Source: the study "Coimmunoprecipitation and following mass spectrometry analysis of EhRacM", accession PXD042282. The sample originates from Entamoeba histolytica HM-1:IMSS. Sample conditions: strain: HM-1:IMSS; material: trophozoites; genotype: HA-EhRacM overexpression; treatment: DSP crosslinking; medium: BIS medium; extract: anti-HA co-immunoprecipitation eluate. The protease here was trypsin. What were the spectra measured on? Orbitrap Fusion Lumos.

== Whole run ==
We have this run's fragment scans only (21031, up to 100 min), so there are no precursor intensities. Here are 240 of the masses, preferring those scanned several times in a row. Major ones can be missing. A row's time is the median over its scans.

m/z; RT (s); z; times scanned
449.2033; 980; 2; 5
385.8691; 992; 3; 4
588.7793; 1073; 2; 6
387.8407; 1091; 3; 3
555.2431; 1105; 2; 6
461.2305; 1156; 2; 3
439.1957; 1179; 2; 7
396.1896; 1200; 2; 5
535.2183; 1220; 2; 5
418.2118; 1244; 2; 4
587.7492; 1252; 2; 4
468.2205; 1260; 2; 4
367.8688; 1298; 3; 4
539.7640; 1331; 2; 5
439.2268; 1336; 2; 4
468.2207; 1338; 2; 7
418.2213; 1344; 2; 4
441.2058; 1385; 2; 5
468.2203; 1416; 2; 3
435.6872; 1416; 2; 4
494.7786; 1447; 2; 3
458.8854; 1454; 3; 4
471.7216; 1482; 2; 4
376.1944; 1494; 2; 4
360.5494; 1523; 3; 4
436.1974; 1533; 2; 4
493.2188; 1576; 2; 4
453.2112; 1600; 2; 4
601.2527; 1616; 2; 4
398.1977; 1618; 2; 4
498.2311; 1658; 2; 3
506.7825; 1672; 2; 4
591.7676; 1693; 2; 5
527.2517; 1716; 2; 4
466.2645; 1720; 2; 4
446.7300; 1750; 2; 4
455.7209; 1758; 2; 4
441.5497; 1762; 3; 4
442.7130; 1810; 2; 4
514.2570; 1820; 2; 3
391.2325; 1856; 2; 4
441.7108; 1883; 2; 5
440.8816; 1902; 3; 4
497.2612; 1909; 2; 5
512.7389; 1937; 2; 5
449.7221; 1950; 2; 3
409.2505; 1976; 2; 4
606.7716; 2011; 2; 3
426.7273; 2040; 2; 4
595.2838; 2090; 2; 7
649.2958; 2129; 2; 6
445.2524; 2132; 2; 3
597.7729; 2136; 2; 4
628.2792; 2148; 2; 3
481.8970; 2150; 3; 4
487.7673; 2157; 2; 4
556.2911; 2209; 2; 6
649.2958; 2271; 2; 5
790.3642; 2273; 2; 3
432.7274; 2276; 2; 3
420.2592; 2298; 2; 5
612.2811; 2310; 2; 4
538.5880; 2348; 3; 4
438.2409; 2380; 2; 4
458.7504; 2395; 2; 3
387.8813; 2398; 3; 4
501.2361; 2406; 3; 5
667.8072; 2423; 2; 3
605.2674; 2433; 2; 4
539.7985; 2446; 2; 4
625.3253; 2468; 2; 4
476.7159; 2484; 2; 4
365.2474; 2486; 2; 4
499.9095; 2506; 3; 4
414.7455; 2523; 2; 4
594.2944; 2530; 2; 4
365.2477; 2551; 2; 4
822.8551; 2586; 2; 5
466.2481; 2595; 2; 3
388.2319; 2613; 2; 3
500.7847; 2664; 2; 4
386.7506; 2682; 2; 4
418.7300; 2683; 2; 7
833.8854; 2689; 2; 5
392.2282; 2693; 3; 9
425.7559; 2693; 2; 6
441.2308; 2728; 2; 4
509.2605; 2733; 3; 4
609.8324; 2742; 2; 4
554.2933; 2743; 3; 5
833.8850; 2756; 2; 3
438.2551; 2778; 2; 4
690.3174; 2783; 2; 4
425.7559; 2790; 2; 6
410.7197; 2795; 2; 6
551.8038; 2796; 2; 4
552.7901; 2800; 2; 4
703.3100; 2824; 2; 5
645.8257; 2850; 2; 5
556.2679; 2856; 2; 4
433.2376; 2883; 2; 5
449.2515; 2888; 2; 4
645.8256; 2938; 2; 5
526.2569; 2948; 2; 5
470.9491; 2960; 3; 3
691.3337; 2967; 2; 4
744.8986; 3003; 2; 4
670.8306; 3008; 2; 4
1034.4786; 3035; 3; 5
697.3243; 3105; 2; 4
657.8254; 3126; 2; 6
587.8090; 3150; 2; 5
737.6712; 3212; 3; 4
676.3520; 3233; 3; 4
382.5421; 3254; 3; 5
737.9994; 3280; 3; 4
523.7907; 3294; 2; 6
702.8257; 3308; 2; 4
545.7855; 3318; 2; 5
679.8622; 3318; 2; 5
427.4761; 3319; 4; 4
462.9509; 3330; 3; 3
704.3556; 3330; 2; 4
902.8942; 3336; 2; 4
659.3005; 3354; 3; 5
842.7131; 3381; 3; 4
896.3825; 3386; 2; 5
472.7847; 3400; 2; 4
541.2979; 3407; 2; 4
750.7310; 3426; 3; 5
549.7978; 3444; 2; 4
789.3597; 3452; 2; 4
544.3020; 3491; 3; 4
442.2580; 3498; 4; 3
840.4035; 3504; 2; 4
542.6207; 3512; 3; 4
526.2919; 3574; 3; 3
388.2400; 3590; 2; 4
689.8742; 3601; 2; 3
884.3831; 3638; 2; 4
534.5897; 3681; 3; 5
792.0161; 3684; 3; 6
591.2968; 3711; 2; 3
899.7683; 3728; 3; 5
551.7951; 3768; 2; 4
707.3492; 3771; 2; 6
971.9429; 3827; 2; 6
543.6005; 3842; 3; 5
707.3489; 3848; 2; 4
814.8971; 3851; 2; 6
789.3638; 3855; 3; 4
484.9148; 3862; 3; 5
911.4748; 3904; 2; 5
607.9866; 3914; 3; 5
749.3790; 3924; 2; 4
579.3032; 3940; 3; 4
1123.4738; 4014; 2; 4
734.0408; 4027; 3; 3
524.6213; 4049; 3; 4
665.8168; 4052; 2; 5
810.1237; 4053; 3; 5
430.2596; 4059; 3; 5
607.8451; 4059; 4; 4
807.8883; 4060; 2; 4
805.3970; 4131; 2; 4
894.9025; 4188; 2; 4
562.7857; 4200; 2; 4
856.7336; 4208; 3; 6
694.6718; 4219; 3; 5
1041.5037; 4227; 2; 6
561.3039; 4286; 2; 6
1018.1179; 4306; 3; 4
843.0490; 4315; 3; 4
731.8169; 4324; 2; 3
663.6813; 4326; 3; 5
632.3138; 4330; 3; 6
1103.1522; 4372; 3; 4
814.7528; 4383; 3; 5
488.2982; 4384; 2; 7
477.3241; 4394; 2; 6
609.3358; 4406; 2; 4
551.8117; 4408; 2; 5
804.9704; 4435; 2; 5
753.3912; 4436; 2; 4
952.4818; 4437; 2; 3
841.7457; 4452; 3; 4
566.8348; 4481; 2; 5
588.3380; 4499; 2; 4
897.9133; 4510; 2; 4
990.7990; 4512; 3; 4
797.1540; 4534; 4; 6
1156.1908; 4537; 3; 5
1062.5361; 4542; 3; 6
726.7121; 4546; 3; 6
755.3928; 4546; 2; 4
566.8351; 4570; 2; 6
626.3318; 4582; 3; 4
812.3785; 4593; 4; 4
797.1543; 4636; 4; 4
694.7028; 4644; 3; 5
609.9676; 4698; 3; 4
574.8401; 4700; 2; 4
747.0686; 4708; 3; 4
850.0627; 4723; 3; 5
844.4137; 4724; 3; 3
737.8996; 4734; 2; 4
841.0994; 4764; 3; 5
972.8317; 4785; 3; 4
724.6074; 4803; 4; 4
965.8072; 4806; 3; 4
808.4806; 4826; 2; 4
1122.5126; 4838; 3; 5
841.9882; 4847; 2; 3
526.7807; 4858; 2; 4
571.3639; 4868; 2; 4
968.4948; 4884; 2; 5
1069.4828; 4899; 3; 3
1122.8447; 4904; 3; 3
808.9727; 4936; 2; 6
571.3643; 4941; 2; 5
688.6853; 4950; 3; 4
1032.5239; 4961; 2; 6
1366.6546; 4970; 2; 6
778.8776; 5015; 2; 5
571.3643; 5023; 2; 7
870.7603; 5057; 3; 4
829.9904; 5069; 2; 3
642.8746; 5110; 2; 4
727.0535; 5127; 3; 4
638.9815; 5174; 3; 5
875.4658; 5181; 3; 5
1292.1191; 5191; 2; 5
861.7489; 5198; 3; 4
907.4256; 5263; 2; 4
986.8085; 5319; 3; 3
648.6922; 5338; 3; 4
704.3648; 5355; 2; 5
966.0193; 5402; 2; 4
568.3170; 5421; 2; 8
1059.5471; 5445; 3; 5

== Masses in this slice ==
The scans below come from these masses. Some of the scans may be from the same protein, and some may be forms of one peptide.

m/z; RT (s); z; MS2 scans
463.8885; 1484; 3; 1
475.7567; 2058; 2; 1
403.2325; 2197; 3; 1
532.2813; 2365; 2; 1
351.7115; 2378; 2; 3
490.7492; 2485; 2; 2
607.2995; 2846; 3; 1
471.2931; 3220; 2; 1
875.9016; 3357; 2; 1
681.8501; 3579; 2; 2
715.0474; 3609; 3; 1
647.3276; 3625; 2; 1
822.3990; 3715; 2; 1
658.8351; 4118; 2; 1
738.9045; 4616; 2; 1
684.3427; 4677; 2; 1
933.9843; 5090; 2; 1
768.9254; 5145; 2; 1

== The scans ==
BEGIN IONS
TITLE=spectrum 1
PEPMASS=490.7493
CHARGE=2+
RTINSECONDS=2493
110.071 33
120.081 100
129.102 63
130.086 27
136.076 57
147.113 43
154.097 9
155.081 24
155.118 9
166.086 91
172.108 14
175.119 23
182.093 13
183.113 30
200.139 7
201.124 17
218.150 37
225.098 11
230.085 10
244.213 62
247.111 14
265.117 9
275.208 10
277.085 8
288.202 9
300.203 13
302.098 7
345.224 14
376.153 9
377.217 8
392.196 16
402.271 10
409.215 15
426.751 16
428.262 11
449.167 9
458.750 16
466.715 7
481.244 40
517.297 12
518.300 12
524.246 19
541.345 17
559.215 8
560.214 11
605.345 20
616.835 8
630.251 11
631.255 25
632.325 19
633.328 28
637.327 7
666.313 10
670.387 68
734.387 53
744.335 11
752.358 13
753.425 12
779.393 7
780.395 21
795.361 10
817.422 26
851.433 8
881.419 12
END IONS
Call: VM[Oxidation]ELM[Oxidation]GLR
Assignment confidence: 90%
Other contenders: none close
Peak assignments: 175.119: y1, 183.113: b2-CH4SO, 247.111: b2, 288.202: y2, 345.224: y3, 376.153: b3, 428.262: y4-CH4SO, 458.750: p-CH4SO(2+), 541.345: y5-CH4SO, 605.345: y5, 670.387: y6-CH4SO, 734.387: y6, 817.422: y7-CH4SO, 881.419: y7
Likely co-fragmented peptide: QAFDDAIAK (2+), giving 147.113: y1, 218.150: y2, 402.271: y4, 517.297: y5, 632.325: y6, 779.393: y7

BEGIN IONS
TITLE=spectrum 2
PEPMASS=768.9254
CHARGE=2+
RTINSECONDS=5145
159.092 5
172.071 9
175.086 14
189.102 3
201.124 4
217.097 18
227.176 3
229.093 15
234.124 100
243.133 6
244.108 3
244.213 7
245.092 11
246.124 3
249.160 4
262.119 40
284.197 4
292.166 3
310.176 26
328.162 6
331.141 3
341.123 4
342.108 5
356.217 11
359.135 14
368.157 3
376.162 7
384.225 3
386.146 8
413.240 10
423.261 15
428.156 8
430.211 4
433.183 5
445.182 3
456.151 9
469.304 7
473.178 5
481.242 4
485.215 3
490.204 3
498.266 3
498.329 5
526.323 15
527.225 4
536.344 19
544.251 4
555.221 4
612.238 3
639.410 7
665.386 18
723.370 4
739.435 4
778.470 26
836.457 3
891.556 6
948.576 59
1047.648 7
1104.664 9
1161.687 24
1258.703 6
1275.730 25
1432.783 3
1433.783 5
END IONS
Call: NFNGGVGIIELLYK
Assignment confidence: 99%
Other contenders: none close
Peak assignments: 172.071: internal-NG, 227.176: internal-II, 229.093: internal-NGG, 234.124: a2, 243.133: internal-IE, 244.108: b2-H2O, 245.092: b2-NH3, 262.119: b2, 284.197: internal-GII, 292.166: y2-H2O, 310.176: y2, 328.162: internal-NGGV, 356.217: internal-IIE, 359.135: b3-NH3, 376.162: b3, 413.240: internal-GIIE, 423.261: y3, 433.183: b4, 469.304: internal-IIEL, 473.178: b5-NH3, 490.204: b5, 536.344: y4, 665.386: y5, 778.470: y6, 891.556: y7, 948.576: y8, 1047.648: y9, 1104.664: y10, 1161.687: y11, 1258.703: y12-NH3, 1275.730: y12

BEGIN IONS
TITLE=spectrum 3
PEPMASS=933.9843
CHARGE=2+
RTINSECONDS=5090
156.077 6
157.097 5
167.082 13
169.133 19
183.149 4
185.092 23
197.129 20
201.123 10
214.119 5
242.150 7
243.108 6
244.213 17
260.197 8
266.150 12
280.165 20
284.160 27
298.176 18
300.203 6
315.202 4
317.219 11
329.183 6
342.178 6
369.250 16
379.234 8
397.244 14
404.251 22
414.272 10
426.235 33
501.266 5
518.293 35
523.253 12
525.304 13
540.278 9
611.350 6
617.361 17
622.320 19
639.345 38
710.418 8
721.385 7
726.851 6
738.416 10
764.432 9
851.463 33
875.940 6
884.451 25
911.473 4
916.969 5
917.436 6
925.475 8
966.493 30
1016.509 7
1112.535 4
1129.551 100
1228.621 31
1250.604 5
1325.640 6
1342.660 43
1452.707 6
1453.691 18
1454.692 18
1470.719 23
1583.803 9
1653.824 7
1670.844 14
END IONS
Call: VPSLQNVYDSFVNSGLK
Assignment confidence: 99%
Other contenders: none close
Peak assignments: 157.097: internal-PS-CO, 167.082: internal-PS-H2O, 169.133: a2, 185.092: internal-PS, 197.129: b2, 201.123: internal-SL, 214.119: internal-NV, 242.150: internal-LQ, 243.108: internal-QN, 260.197: y2, 266.150: b3-H2O, 280.165: internal-PSL-H2O, 284.160: b3, 298.176: internal-PSL, 317.219: y3, 329.183: internal-SLQ, 342.178: internal-QNV, 369.250: a4, 379.234: b4-H2O, 397.244: b4, 404.251: y4, 426.235: y8(2+), 501.266: y5-NH3, 518.293: y5, 525.304: b5, 540.278: internal-PSLQN, 611.350: a6, 617.361: y6, 622.320: b6-NH3, 639.345: b6, 710.418: a7, 721.385: b7-NH3, 738.416: b7, 764.432: y7, 851.463: y8, 875.940: y16-NH3(2+), 884.451: y16(2+), 925.475: p-NH3(2+), 966.493: y9, 1016.509: b9, 1112.535: y10-NH3, 1129.551: y10, 1228.621: y11, 1250.604: b11, 1325.640: y12-NH3, 1342.660: y12, 1452.707: y13-H2O, 1453.691: y13-NH3, 1454.692: y13-NH3 isotope, 1470.719: y13, 1583.803: y14, 1653.824: y15-NH3, 1670.844: y15

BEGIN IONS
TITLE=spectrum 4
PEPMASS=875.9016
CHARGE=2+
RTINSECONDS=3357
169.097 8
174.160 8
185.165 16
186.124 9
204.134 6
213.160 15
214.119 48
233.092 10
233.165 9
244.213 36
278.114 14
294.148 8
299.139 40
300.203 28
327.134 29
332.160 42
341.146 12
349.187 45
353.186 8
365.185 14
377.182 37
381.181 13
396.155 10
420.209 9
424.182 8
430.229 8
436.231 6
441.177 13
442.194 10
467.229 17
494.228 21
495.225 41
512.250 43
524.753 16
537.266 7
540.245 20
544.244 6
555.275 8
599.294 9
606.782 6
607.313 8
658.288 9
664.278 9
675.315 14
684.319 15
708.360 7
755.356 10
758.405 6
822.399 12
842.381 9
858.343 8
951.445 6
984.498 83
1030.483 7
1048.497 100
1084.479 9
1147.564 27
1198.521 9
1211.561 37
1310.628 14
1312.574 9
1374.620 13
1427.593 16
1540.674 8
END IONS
Call: GGVYYYPENTIEAM[Oxidation]K
Assignment confidence: 99%
Other contenders: none close
Peak assignments: 186.124: a3, 214.119: b3, 294.148: y2, 341.146: internal-PEN, 349.187: a4, 365.185: y3, 377.182: b4, 430.229: y4-CH4SO, 442.194: internal-PENT, 494.228: y4, 512.250: a5, 524.753: y9(2+), 540.245: b5, 555.275: internal-PENTI, 607.313: y5, 684.319: internal-PENTIE, 708.360: y6, 758.405: y7-CH4SO, 822.399: y7, 951.445: y8, 984.498: y9-CH4SO, 1030.483: y9-H2O, 1048.497: y9, 1147.564: y10-CH4SO, 1211.561: y10, 1310.628: y11-CH4SO, 1374.620: y11

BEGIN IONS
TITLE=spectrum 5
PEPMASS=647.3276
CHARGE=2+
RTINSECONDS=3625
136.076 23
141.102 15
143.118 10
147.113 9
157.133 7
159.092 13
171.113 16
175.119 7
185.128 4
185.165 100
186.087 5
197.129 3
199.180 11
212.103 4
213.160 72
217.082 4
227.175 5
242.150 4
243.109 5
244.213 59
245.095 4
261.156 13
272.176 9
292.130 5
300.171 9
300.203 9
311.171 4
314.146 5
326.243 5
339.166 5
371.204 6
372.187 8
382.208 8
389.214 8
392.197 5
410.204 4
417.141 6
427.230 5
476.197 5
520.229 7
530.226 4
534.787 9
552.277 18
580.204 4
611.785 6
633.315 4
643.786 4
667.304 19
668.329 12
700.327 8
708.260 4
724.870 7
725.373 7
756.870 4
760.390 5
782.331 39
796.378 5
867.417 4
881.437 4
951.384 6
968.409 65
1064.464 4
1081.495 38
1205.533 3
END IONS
Call: VIIWDDYQNK
Assignment confidence: 99%
Other contenders: none close
Peak assignments: 136.076: imm. Y, 147.113: y1, 159.092: imm. W, 185.165: a2, 199.180: internal-II-CO, 213.160: b2, 227.175: internal-II, 243.109: internal-QN, 261.156: y2, 272.176: internal-IW-CO, 292.130: internal-YQ, 300.171: internal-IW, 326.243: b3, 371.204: y3-H2O, 372.187: y3-NH3, 389.214: y3, 417.141: internal-WDD, 476.197: y7-NH3(2+), 530.226: internal-IWDD, 552.277: y4, 580.204: internal-WDDY, 667.304: y5, 782.331: y6, 951.384: y7-NH3, 968.409: y7, 1064.464: y8-NH3, 1081.495: y8

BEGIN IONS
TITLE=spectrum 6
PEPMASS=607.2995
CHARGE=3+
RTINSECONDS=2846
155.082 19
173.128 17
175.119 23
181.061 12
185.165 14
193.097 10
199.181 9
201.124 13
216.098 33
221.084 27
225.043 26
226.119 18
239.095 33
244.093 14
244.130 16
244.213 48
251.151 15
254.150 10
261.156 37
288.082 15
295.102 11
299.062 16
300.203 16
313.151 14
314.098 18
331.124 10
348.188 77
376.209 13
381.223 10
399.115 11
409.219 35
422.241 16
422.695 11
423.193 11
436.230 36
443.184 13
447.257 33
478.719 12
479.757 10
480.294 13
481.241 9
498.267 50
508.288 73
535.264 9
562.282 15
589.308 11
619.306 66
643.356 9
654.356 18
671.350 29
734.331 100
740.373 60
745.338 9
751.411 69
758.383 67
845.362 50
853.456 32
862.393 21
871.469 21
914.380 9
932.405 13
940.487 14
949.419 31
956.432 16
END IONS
Call: GTIHVYSLSQDGDVSNK
Assignment confidence: 99%
Other contenders: none close
Peak assignments: 173.128: internal-SL-CO, 201.124: internal-SL, 216.098: internal-SQ, 244.093: internal-QD, 244.130: y2-NH3, 251.151: internal-IH, 254.150: b3-H2O, 261.156: y2, 288.082: internal-DGD, 331.124: internal-SQD, 348.188: y3, 381.223: a4, 409.219: b4, 422.695: y8-H2O(2+), 423.193: y8-H2O(2+) isotope, 447.257: y4, 479.757: b9(2+), 480.294: a5, 508.288: b5, 535.264: b10-NH3(2+), 562.282: y5, 619.306: y6, 643.356: a6, 671.350: b6, 734.331: y7, 740.373: b7-H2O, 758.383: b7, 845.362: y8-NH3, 853.456: b8-H2O, 862.393: y8, 871.469: b8, 932.405: y9-NH3, 940.487: b9-H2O, 949.419: y9

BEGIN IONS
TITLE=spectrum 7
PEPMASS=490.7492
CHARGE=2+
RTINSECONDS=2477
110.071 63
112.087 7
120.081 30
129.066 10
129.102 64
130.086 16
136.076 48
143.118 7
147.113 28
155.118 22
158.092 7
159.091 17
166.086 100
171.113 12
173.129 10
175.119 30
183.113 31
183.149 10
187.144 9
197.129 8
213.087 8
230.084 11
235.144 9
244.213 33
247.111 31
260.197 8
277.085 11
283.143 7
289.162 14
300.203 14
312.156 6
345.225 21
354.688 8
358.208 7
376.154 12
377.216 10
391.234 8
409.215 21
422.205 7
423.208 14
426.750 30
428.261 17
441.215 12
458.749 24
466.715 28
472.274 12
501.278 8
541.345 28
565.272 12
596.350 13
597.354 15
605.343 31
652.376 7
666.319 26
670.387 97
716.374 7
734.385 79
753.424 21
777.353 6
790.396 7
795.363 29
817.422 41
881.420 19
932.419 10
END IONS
The same precursor as scan 1 and at about the same time. The peaks in common include that scan's b2, b3, y1, y3, y5, y6 and y7.
Call: VM[Oxidation]ELM[Oxidation]GLR
Assignment confidence: 99%
Other contenders: none close
Peak assignments: 112.087: imm. R-NH3, 158.092: y1-NH3, 175.119: y1, 183.113: b2-CH4SO, 247.111: b2, 312.156: b3-CH4SO, 345.225: y3, 376.154: b3, 409.215: y7-CH4SO(2+), 428.261: y4-CH4SO, 441.215: y7(2+), 458.749: p-CH4SO(2+), 541.345: y5-CH4SO, 605.343: y5, 670.387: y6-CH4SO, 716.374: y6-H2O, 734.385: y6, 817.422: y7-CH4SO, 881.420: y7

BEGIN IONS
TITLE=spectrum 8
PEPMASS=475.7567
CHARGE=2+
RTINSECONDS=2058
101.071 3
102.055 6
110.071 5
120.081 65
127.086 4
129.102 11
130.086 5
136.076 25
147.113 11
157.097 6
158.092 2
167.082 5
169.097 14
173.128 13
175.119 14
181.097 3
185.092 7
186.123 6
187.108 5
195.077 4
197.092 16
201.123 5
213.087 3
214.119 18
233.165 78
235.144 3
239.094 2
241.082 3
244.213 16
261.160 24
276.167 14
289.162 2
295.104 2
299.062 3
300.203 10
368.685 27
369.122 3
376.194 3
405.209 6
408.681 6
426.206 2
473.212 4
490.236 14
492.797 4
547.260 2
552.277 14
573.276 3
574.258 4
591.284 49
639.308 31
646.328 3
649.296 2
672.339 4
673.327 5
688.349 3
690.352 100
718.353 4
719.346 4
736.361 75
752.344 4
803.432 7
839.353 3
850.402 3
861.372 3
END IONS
Call: FIVTNSNR
Assignment confidence: 99%
Other contenders: none close
Peak assignments: 120.081: imm. F, 158.092: y1-NH3, 173.128: internal-VT-CO, 175.119: y1, 201.123: internal-VT, 233.165: a2, 261.160: b2, 289.162: y2, 376.194: y3, 473.212: y4-NH3, 490.236: y4, 573.276: y5-H2O, 574.258: y5-NH3, 591.284: y5, 672.339: y6-H2O, 673.327: y6-NH3, 690.352: y6, 803.432: y7
Likely co-fragmented peptide: VNPSFETR (2+), giving 214.119: b2, 276.167: y2, 405.209: y3, 552.277: y4, 639.308: y5, 736.361: y6, 850.402: y7

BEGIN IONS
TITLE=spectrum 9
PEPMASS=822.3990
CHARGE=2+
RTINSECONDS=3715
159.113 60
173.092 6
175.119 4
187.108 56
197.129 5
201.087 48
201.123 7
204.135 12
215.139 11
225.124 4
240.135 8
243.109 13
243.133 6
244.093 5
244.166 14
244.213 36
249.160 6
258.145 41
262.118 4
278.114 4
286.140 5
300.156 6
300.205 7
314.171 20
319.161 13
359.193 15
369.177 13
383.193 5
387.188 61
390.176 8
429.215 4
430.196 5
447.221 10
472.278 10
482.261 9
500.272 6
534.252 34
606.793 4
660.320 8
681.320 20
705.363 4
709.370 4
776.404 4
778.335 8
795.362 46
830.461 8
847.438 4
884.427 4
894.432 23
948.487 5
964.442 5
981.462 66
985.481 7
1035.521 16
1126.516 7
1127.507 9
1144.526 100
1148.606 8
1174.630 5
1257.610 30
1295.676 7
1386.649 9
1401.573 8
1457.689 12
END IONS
Call: SVAEIYSVNFSQDGK
Assignment confidence: 99%
Other contenders: none close
Peak assignments: 159.113: a2, 173.092: internal-AE-CO, 187.108: b2, 201.087: internal-AE, 204.135: y2, 215.139: internal-EI-CO, 225.124: internal-EI-H2O, 240.135: b3-H2O, 243.133: internal-EI, 244.093: internal-QD, 258.145: b3, 262.118: internal-NF, 300.156: internal-VAE, 314.171: internal-AEI, 319.161: y3, 359.193: a4, 369.177: b4-H2O, 387.188: b4, 430.196: y4-NH3, 447.221: y4, 472.278: a5, 482.261: b5-H2O, 500.272: b5, 534.252: y5, 681.320: y6, 778.335: y7-NH3, 795.362: y7, 894.432: y8, 964.442: y9-NH3, 981.462: y9, 1126.516: y10-H2O, 1127.507: y10-NH3, 1144.526: y10, 1257.610: y11, 1386.649: y12, 1457.689: y13

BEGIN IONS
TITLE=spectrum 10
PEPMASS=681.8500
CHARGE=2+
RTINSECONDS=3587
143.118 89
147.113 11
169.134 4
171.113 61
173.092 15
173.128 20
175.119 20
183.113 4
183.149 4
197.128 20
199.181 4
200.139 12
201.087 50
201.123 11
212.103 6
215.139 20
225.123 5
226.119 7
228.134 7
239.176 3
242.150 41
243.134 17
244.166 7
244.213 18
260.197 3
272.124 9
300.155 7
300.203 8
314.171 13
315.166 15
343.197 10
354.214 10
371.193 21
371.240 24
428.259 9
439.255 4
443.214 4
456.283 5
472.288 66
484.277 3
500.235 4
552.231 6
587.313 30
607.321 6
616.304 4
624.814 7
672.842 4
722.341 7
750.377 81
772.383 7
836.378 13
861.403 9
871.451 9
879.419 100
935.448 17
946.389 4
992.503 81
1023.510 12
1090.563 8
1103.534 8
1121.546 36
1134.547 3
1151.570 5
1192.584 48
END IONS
Call: GIAELEYDTPVR
Assignment confidence: 99%
Other contenders: none close
Peak assignments: 143.118: a2, 169.134: internal-PV-CO, 171.113: b2, 173.092: internal-AE-CO, 175.119: y1, 197.128: internal-PV, 201.087: internal-AE, 215.139: internal-EL-CO, 225.123: internal-EL-H2O, 242.150: b3, 243.134: internal-EL, 314.171: internal-IAE, 343.197: a4, 354.214: y3-NH3, 371.193: b4, 371.240: y3, 443.214: internal-AELE, 456.283: a5, 472.288: y4, 484.277: b5, 587.313: y5, 672.842: p-H2O(2+), 750.377: y6, 861.403: y7-H2O, 879.419: y7, 992.503: y8, 1103.534: y9-H2O, 1121.546: y9, 1192.584: y10
Likely co-fragmented peptide: SLNIVNAVM[Oxidation]EEK (2+), giving 147.113: y1, 201.123: b2, 315.166: b3, 552.231: y4, 722.341: y6, 836.378: y7, 935.448: y8

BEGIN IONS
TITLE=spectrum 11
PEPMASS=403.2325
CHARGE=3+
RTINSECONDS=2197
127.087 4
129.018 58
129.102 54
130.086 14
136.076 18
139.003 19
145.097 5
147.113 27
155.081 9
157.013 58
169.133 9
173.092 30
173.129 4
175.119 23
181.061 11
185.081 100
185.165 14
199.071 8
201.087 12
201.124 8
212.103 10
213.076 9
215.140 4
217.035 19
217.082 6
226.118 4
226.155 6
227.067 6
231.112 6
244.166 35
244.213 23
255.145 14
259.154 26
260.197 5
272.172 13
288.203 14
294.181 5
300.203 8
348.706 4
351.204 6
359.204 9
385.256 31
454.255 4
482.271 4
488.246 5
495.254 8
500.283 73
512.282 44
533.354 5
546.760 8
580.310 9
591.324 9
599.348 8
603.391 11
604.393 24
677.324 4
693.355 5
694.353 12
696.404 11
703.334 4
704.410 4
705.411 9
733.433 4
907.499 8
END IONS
Call: ATKPNPVDLPR
Assignment confidence: 99%
Other contenders: none close
Peak assignments: 145.097: a2, 155.081: b2-H2O, 173.092: b2, 175.119: y1, 255.145: y2-NH3, 272.172: y2, 348.706: y6(2+), 385.256: y3, 454.255: y8(2+), 482.271: y4-H2O, 495.254: b5-NH3, 500.283: y4, 512.282: b5, 591.324: b6-H2O, 599.348: y5, 696.404: y6, 907.499: y8

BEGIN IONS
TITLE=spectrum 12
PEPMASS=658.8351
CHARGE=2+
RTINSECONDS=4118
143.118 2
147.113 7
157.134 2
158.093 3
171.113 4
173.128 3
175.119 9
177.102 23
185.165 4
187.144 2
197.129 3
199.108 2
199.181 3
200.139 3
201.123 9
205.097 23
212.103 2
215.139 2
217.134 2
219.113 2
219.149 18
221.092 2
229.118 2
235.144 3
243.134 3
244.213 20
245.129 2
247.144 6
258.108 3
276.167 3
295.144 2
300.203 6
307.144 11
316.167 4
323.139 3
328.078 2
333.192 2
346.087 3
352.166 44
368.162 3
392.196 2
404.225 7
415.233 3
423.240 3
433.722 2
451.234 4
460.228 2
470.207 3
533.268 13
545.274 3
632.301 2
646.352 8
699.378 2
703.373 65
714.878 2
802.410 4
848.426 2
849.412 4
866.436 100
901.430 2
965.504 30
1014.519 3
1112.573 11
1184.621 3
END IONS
Call: GFFVYGIEQTR
Assignment confidence: 99%
Other contenders: none close
Peak assignments: 143.118: internal-GI-CO, 158.093: y1-NH3, 171.113: internal-GI, 175.119: y1, 177.102: a2, 205.097: b2, 215.139: internal-IE-CO, 219.149: internal-FV-CO, 221.092: internal-YG, 243.134: internal-IE, 247.144: internal-FV, 258.108: internal-EQ, 276.167: y2, 295.144: internal-FF, 352.166: b3, 404.225: y3, 423.240: a4, 433.722: y7(2+), 451.234: b4, 533.268: y4, 646.352: y5, 703.373: y6, 848.426: y7-H2O, 849.412: y7-NH3, 866.436: y7, 965.504: y8, 1112.573: y9

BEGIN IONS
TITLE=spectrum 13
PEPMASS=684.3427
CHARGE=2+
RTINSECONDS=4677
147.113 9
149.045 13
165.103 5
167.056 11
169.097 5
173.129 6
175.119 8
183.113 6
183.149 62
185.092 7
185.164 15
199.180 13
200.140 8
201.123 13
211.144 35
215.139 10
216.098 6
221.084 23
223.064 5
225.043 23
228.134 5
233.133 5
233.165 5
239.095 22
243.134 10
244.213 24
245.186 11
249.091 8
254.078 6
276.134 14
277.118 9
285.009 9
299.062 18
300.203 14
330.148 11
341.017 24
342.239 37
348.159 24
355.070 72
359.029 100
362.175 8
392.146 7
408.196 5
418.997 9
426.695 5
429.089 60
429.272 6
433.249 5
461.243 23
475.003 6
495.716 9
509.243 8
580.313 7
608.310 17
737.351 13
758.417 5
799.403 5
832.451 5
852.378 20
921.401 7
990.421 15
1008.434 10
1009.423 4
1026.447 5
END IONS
Call: VTM[Oxidation]IFEDSSPIL
Assignment confidence: 99%
Other contenders: none close
Peak assignments: 173.129: a2, 183.113: b2-H2O, 201.123: b2, 245.186: y2, 330.148: b3-H2O, 342.239: y3, 348.159: b3, 362.175: internal-TM[Oxidation]I, 392.146: internal-FED, 408.196: internal-M[Oxidation]IF, 429.272: y4, 433.249: a4, 461.243: b4, 509.243: internal-TM[Oxidation]IF, 580.313: a5, 608.310: b5, 737.351: b6, 852.378: b7, 921.401: b8-H2O, 1008.434: b9-H2O, 1026.447: b9

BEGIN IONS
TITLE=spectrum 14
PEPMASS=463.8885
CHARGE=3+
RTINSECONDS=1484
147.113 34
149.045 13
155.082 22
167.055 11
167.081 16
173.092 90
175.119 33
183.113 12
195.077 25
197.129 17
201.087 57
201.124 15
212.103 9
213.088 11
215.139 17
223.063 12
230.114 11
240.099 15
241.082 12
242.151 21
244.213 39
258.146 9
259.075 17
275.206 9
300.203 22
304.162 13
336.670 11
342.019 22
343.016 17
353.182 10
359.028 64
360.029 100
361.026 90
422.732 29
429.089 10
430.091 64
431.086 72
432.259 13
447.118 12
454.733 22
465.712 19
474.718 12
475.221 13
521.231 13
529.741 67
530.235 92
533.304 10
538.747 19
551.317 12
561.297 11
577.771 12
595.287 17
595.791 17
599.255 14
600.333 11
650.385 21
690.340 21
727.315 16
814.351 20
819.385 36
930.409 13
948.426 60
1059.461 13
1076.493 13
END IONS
Call: AEIQEEEEKER
Assignment confidence: 99%
Other contenders: none close
Peak assignments: 173.092: a2, 175.119: y1, 201.087: b2, 304.162: y2, 336.670: y5-H2O(2+), 432.259: y3, 465.712: y7-H2O(2+), 474.718: y7(2+), 475.221: y7(2+) isotope, 529.741: y8-H2O(2+), 530.235: y8-NH3(2+), 538.747: y8(2+), 561.297: y4, 595.287: y9(2+), 595.791: y9(2+) isotope, 690.340: y5, 819.385: y6, 930.409: y7-H2O, 948.426: y7, 1059.461: y8-NH3, 1076.493: y8

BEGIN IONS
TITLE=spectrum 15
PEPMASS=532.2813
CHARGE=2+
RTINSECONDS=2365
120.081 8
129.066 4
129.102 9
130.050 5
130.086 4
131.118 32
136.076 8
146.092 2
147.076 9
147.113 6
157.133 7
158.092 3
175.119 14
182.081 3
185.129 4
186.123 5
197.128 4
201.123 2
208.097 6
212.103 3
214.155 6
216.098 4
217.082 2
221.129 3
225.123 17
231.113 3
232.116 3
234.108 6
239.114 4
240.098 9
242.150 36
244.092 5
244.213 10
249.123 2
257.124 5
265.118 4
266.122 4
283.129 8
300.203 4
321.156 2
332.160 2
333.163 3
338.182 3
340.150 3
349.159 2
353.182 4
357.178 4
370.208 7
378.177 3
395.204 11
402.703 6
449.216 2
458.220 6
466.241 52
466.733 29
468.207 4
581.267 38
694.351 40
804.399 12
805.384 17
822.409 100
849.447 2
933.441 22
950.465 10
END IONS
Call: IQQLDAGYR
Assignment confidence: 99%
Other contenders: none close
Peak assignments: 129.066: internal-AG, 136.076: imm. Y, 158.092: y1-NH3, 175.119: y1, 214.155: a2, 225.123: b2-NH3, 242.150: b2, 244.092: internal-DAG, 257.124: internal-QQ, 321.156: y2-NH3, 338.182: y2, 353.182: b3-NH3, 357.178: internal-QLD, 370.208: b3, 378.177: y3-NH3, 395.204: y3, 402.703: y7-H2O(2+), 449.216: y4-NH3, 466.241: y4, 466.733: y8-H2O(2+), 581.267: y5, 694.351: y6, 804.399: y7-H2O, 805.384: y7-NH3, 822.409: y7, 933.441: y8-NH3, 950.465: y8

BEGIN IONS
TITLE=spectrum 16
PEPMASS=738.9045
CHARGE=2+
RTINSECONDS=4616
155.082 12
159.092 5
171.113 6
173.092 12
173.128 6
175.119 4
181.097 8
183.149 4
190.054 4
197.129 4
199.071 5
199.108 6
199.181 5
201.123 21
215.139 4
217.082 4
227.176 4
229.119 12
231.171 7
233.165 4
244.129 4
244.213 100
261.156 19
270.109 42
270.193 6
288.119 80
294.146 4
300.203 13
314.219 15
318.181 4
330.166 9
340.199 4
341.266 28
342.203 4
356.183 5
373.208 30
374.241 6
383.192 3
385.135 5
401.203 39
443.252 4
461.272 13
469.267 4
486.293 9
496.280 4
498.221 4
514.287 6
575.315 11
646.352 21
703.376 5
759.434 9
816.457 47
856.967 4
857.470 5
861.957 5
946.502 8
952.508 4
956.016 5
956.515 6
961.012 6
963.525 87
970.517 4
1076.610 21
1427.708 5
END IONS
Call: ATDLIFGLANSINK
Assignment confidence: 99%
Other contenders: none close
Peak assignments: 155.082: b2-H2O, 171.113: internal-GL, 173.092: b2, 173.128: internal-SI-CO, 199.071: internal-TD-H2O, 199.181: internal-LI-CO, 201.123: internal-SI, 217.082: internal-TD, 227.176: internal-LI, 229.119: internal-DL, 244.129: y2-NH3, 261.156: y2, 270.109: b3-H2O, 288.119: b3, 318.181: internal-IFG, 330.166: internal-TDL, 342.203: internal-DLI, 373.208: a4, 374.241: y3, 383.192: b4-H2O, 401.203: b4, 443.252: internal-TDLI, 461.272: y4, 486.293: a5, 496.280: b5-H2O, 514.287: b5, 575.315: y5, 646.352: y6, 759.434: y7, 816.457: y8, 946.502: y9-NH3, 963.525: y9, 1076.610: y10

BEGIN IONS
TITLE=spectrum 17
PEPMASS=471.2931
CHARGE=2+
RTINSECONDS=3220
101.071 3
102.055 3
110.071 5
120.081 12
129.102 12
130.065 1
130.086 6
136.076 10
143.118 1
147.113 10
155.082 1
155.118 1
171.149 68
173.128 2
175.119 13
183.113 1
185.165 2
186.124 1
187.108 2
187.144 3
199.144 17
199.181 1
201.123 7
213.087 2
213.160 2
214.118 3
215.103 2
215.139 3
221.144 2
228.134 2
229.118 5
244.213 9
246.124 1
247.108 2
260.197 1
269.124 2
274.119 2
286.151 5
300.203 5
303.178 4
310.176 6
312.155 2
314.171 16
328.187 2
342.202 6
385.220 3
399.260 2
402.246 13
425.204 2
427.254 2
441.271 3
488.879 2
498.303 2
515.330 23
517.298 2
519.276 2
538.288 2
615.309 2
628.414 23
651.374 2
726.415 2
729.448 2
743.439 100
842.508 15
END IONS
Call: VVDILVQR
Assignment confidence: 99%
Other contenders: none close
Peak assignments: 101.071: imm. Q, 171.149: a2, 175.119: y1, 185.165: internal-LV-CO, 187.108: internal-VD-CO, 199.144: b2, 201.123: internal-DI-CO, 213.160: internal-LV, 215.103: internal-VD, 228.134: internal-VQ, 229.118: internal-DI, 286.151: y2-NH3, 303.178: y2, 314.171: b3, 328.187: internal-VDI, 342.202: internal-DIL, 385.220: y3-NH3, 399.260: a4, 402.246: y3, 427.254: b4, 441.271: internal-VDIL, 498.303: y4-NH3, 515.330: y4, 628.414: y5, 726.415: y6-NH3, 743.439: y6, 842.508: y7

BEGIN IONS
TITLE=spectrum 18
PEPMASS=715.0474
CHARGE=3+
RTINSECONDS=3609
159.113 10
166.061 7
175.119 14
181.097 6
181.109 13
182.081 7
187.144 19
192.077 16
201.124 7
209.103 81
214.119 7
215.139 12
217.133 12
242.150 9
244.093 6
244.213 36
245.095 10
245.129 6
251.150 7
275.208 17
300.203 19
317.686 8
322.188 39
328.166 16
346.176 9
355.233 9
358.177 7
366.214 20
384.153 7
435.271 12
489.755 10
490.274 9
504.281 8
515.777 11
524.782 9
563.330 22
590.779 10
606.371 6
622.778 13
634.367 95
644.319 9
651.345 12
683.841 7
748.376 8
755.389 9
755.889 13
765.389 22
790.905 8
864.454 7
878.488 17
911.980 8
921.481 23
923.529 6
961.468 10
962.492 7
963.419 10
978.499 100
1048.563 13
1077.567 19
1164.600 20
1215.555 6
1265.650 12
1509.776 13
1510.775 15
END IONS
Call: AHIIQAPFTSVGGVNFNDKK
Assignment confidence: 99%
Other contenders: none close
Peak assignments: 181.109: a2, 209.103: b2, 214.119: internal-VN, 217.133: internal-PF-CO, 242.150: internal-IQ, 245.129: internal-PF, 251.150: internal-HI, 275.208: y2, 317.686: b6(2+), 322.188: b3, 328.166: internal-PFT-H2O, 346.176: internal-PFT, 355.233: internal-IIQ, 366.214: b7(2+), 435.271: b4, 489.755: y9(2+), 490.274: b9(2+), 504.281: y4, 524.782: b10-H2O(2+), 563.330: b5, 606.371: a6, 634.367: b6, 651.345: y5, 755.389: y14(2+), 755.889: y14(2+) isotope, 765.389: y6, 790.905: y15(2+), 864.454: y7, 878.488: b8, 921.481: y8, 961.468: y9-NH3, 978.499: y9, 1048.563: b10-H2O, 1077.567: y10, 1164.600: y11, 1265.650: y12, 1509.776: y14, 1510.775: y14 isotope

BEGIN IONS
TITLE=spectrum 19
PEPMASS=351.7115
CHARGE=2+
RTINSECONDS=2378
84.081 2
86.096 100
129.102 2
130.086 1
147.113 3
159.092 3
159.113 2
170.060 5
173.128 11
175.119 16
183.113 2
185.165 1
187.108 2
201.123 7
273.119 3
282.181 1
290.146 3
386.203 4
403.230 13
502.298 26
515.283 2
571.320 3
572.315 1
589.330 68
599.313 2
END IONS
Call: ISGGGAIK
Assignment confidence: 90%
Other contenders: none close
Peak assignments: 84.081: imm. K-NH3, 86.096: imm. L/I, 129.102: y1-H2O, 130.086: y1-NH3, 147.113: y1, 173.128: a2, 183.113: b2-H2O, 201.123: b2, 502.298: y6, 571.320: y7-H2O, 589.330: y7

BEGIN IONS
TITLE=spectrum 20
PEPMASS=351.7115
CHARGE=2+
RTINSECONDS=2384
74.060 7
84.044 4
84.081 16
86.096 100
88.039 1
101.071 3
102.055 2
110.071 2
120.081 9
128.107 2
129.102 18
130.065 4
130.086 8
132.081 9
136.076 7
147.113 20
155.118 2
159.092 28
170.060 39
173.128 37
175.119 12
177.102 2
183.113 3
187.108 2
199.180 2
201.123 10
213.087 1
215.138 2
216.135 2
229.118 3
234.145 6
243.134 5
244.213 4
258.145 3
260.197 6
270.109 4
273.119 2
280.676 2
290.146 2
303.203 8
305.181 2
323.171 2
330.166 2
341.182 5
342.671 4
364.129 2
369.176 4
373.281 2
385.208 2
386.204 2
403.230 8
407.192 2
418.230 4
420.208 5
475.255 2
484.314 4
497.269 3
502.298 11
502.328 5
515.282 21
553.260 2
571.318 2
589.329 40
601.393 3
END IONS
Same precursor as scan 19 and at about the same time. Shared peaks include that scan's b2, y1, y6 and y7.
Call: ISGGGAIK
Assignment confidence: 95%
Other contenders: none close
Peak assignments: 84.081: imm. K-NH3, 86.096: imm. L/I, 129.102: y1-H2O, 130.086: y1-NH3, 147.113: y1, 173.128: a2, 183.113: b2-H2O, 201.123: b2, 258.145: b3, 260.197: y2, 502.298: y6, 571.318: y7-H2O, 589.329: y7

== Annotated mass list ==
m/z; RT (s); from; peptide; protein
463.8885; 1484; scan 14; AEIQEEEEKER; Uncharacterized protein (C4M703)
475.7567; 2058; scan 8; FIVTNSNR; WD repeat protein (C4M6B2)
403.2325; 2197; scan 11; ATKPNPVDLPR; Glycerophosphoryl diester phosphodiesterase, putative (C4M8W3)
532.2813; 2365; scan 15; IQQLDAGYR; Glycerophosphoryl diester phosphodiesterase, putative (C4M8W3)
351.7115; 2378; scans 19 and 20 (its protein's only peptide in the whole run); ISGGGAIK; Methyltransferase NSUN5 (C4LYN4) (rests on one peptide)
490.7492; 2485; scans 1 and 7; VM[Oxidation]ELM[Oxidation]GLR; Glycerophosphoryl diester phosphodiesterase, putative (C4M8W3)
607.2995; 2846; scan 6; GTIHVYSLSQDGDVSNK; WD repeat protein (C4M6B2)
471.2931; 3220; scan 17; VVDILVQR; Glycerophosphoryl diester phosphodiesterase, putative (C4M8W3)
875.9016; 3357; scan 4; GGVYYYPENTIEAM[Oxidation]K; Glycerophosphoryl diester phosphodiesterase, putative (C4M8W3)
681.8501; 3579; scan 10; GIAELEYDTPVR; WD repeat protein (C4M6B2)
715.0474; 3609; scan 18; AHIIQAPFTSVGGVNFNDKK; Glycerophosphoryl diester phosphodiesterase, putative (C4M8W3)
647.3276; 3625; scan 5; VIIWDDYQNK; WD repeat protein (C4M6B2)
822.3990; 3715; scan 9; SVAEIYSVNFSQDGK; WD repeat protein (C4M6B2)
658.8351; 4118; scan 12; GFFVYGIEQTR; WD repeat protein (C4M6B2)
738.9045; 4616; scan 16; ATDLIFGLANSINK; Uncharacterized protein (C4M703)
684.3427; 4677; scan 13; VTM[Oxidation]IFEDSSPIL; WD repeat protein (C4M6B2)
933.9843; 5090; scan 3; VPSLQNVYDSFVNSGLK; Glycerophosphoryl diester phosphodiesterase, putative (C4M8W3)
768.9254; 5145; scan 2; NFNGGVGIIELLYK; WD repeat protein (C4M6B2)

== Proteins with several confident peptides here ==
- Scans 1, 3, 4, 7, 11, 15, 17 and 18: 7 peptides of Glycerophosphoryl diester phosphodiesterase, putative (EHI_113970, C4M8W3). These scans cover residues 30-40, 49-63, 112-120, 137-153, 165-172, 236-255 and 300-307 of its 380 residues.
- Scans 2, 5, 6, 8, 9, 10, 12 and 13: 8 peptides of WD repeat protein (EHI_099190, C4M6B2). These scans cover residues 25-35, 43-56, 76-97, 219-258 and 321-332 of its 332 residues.
- Scans 14 and 16: 2 peptides of Uncharacterized protein (EHI_057830, C4M703). These scans cover residues 277-290 and 306-316 of its 366 residues.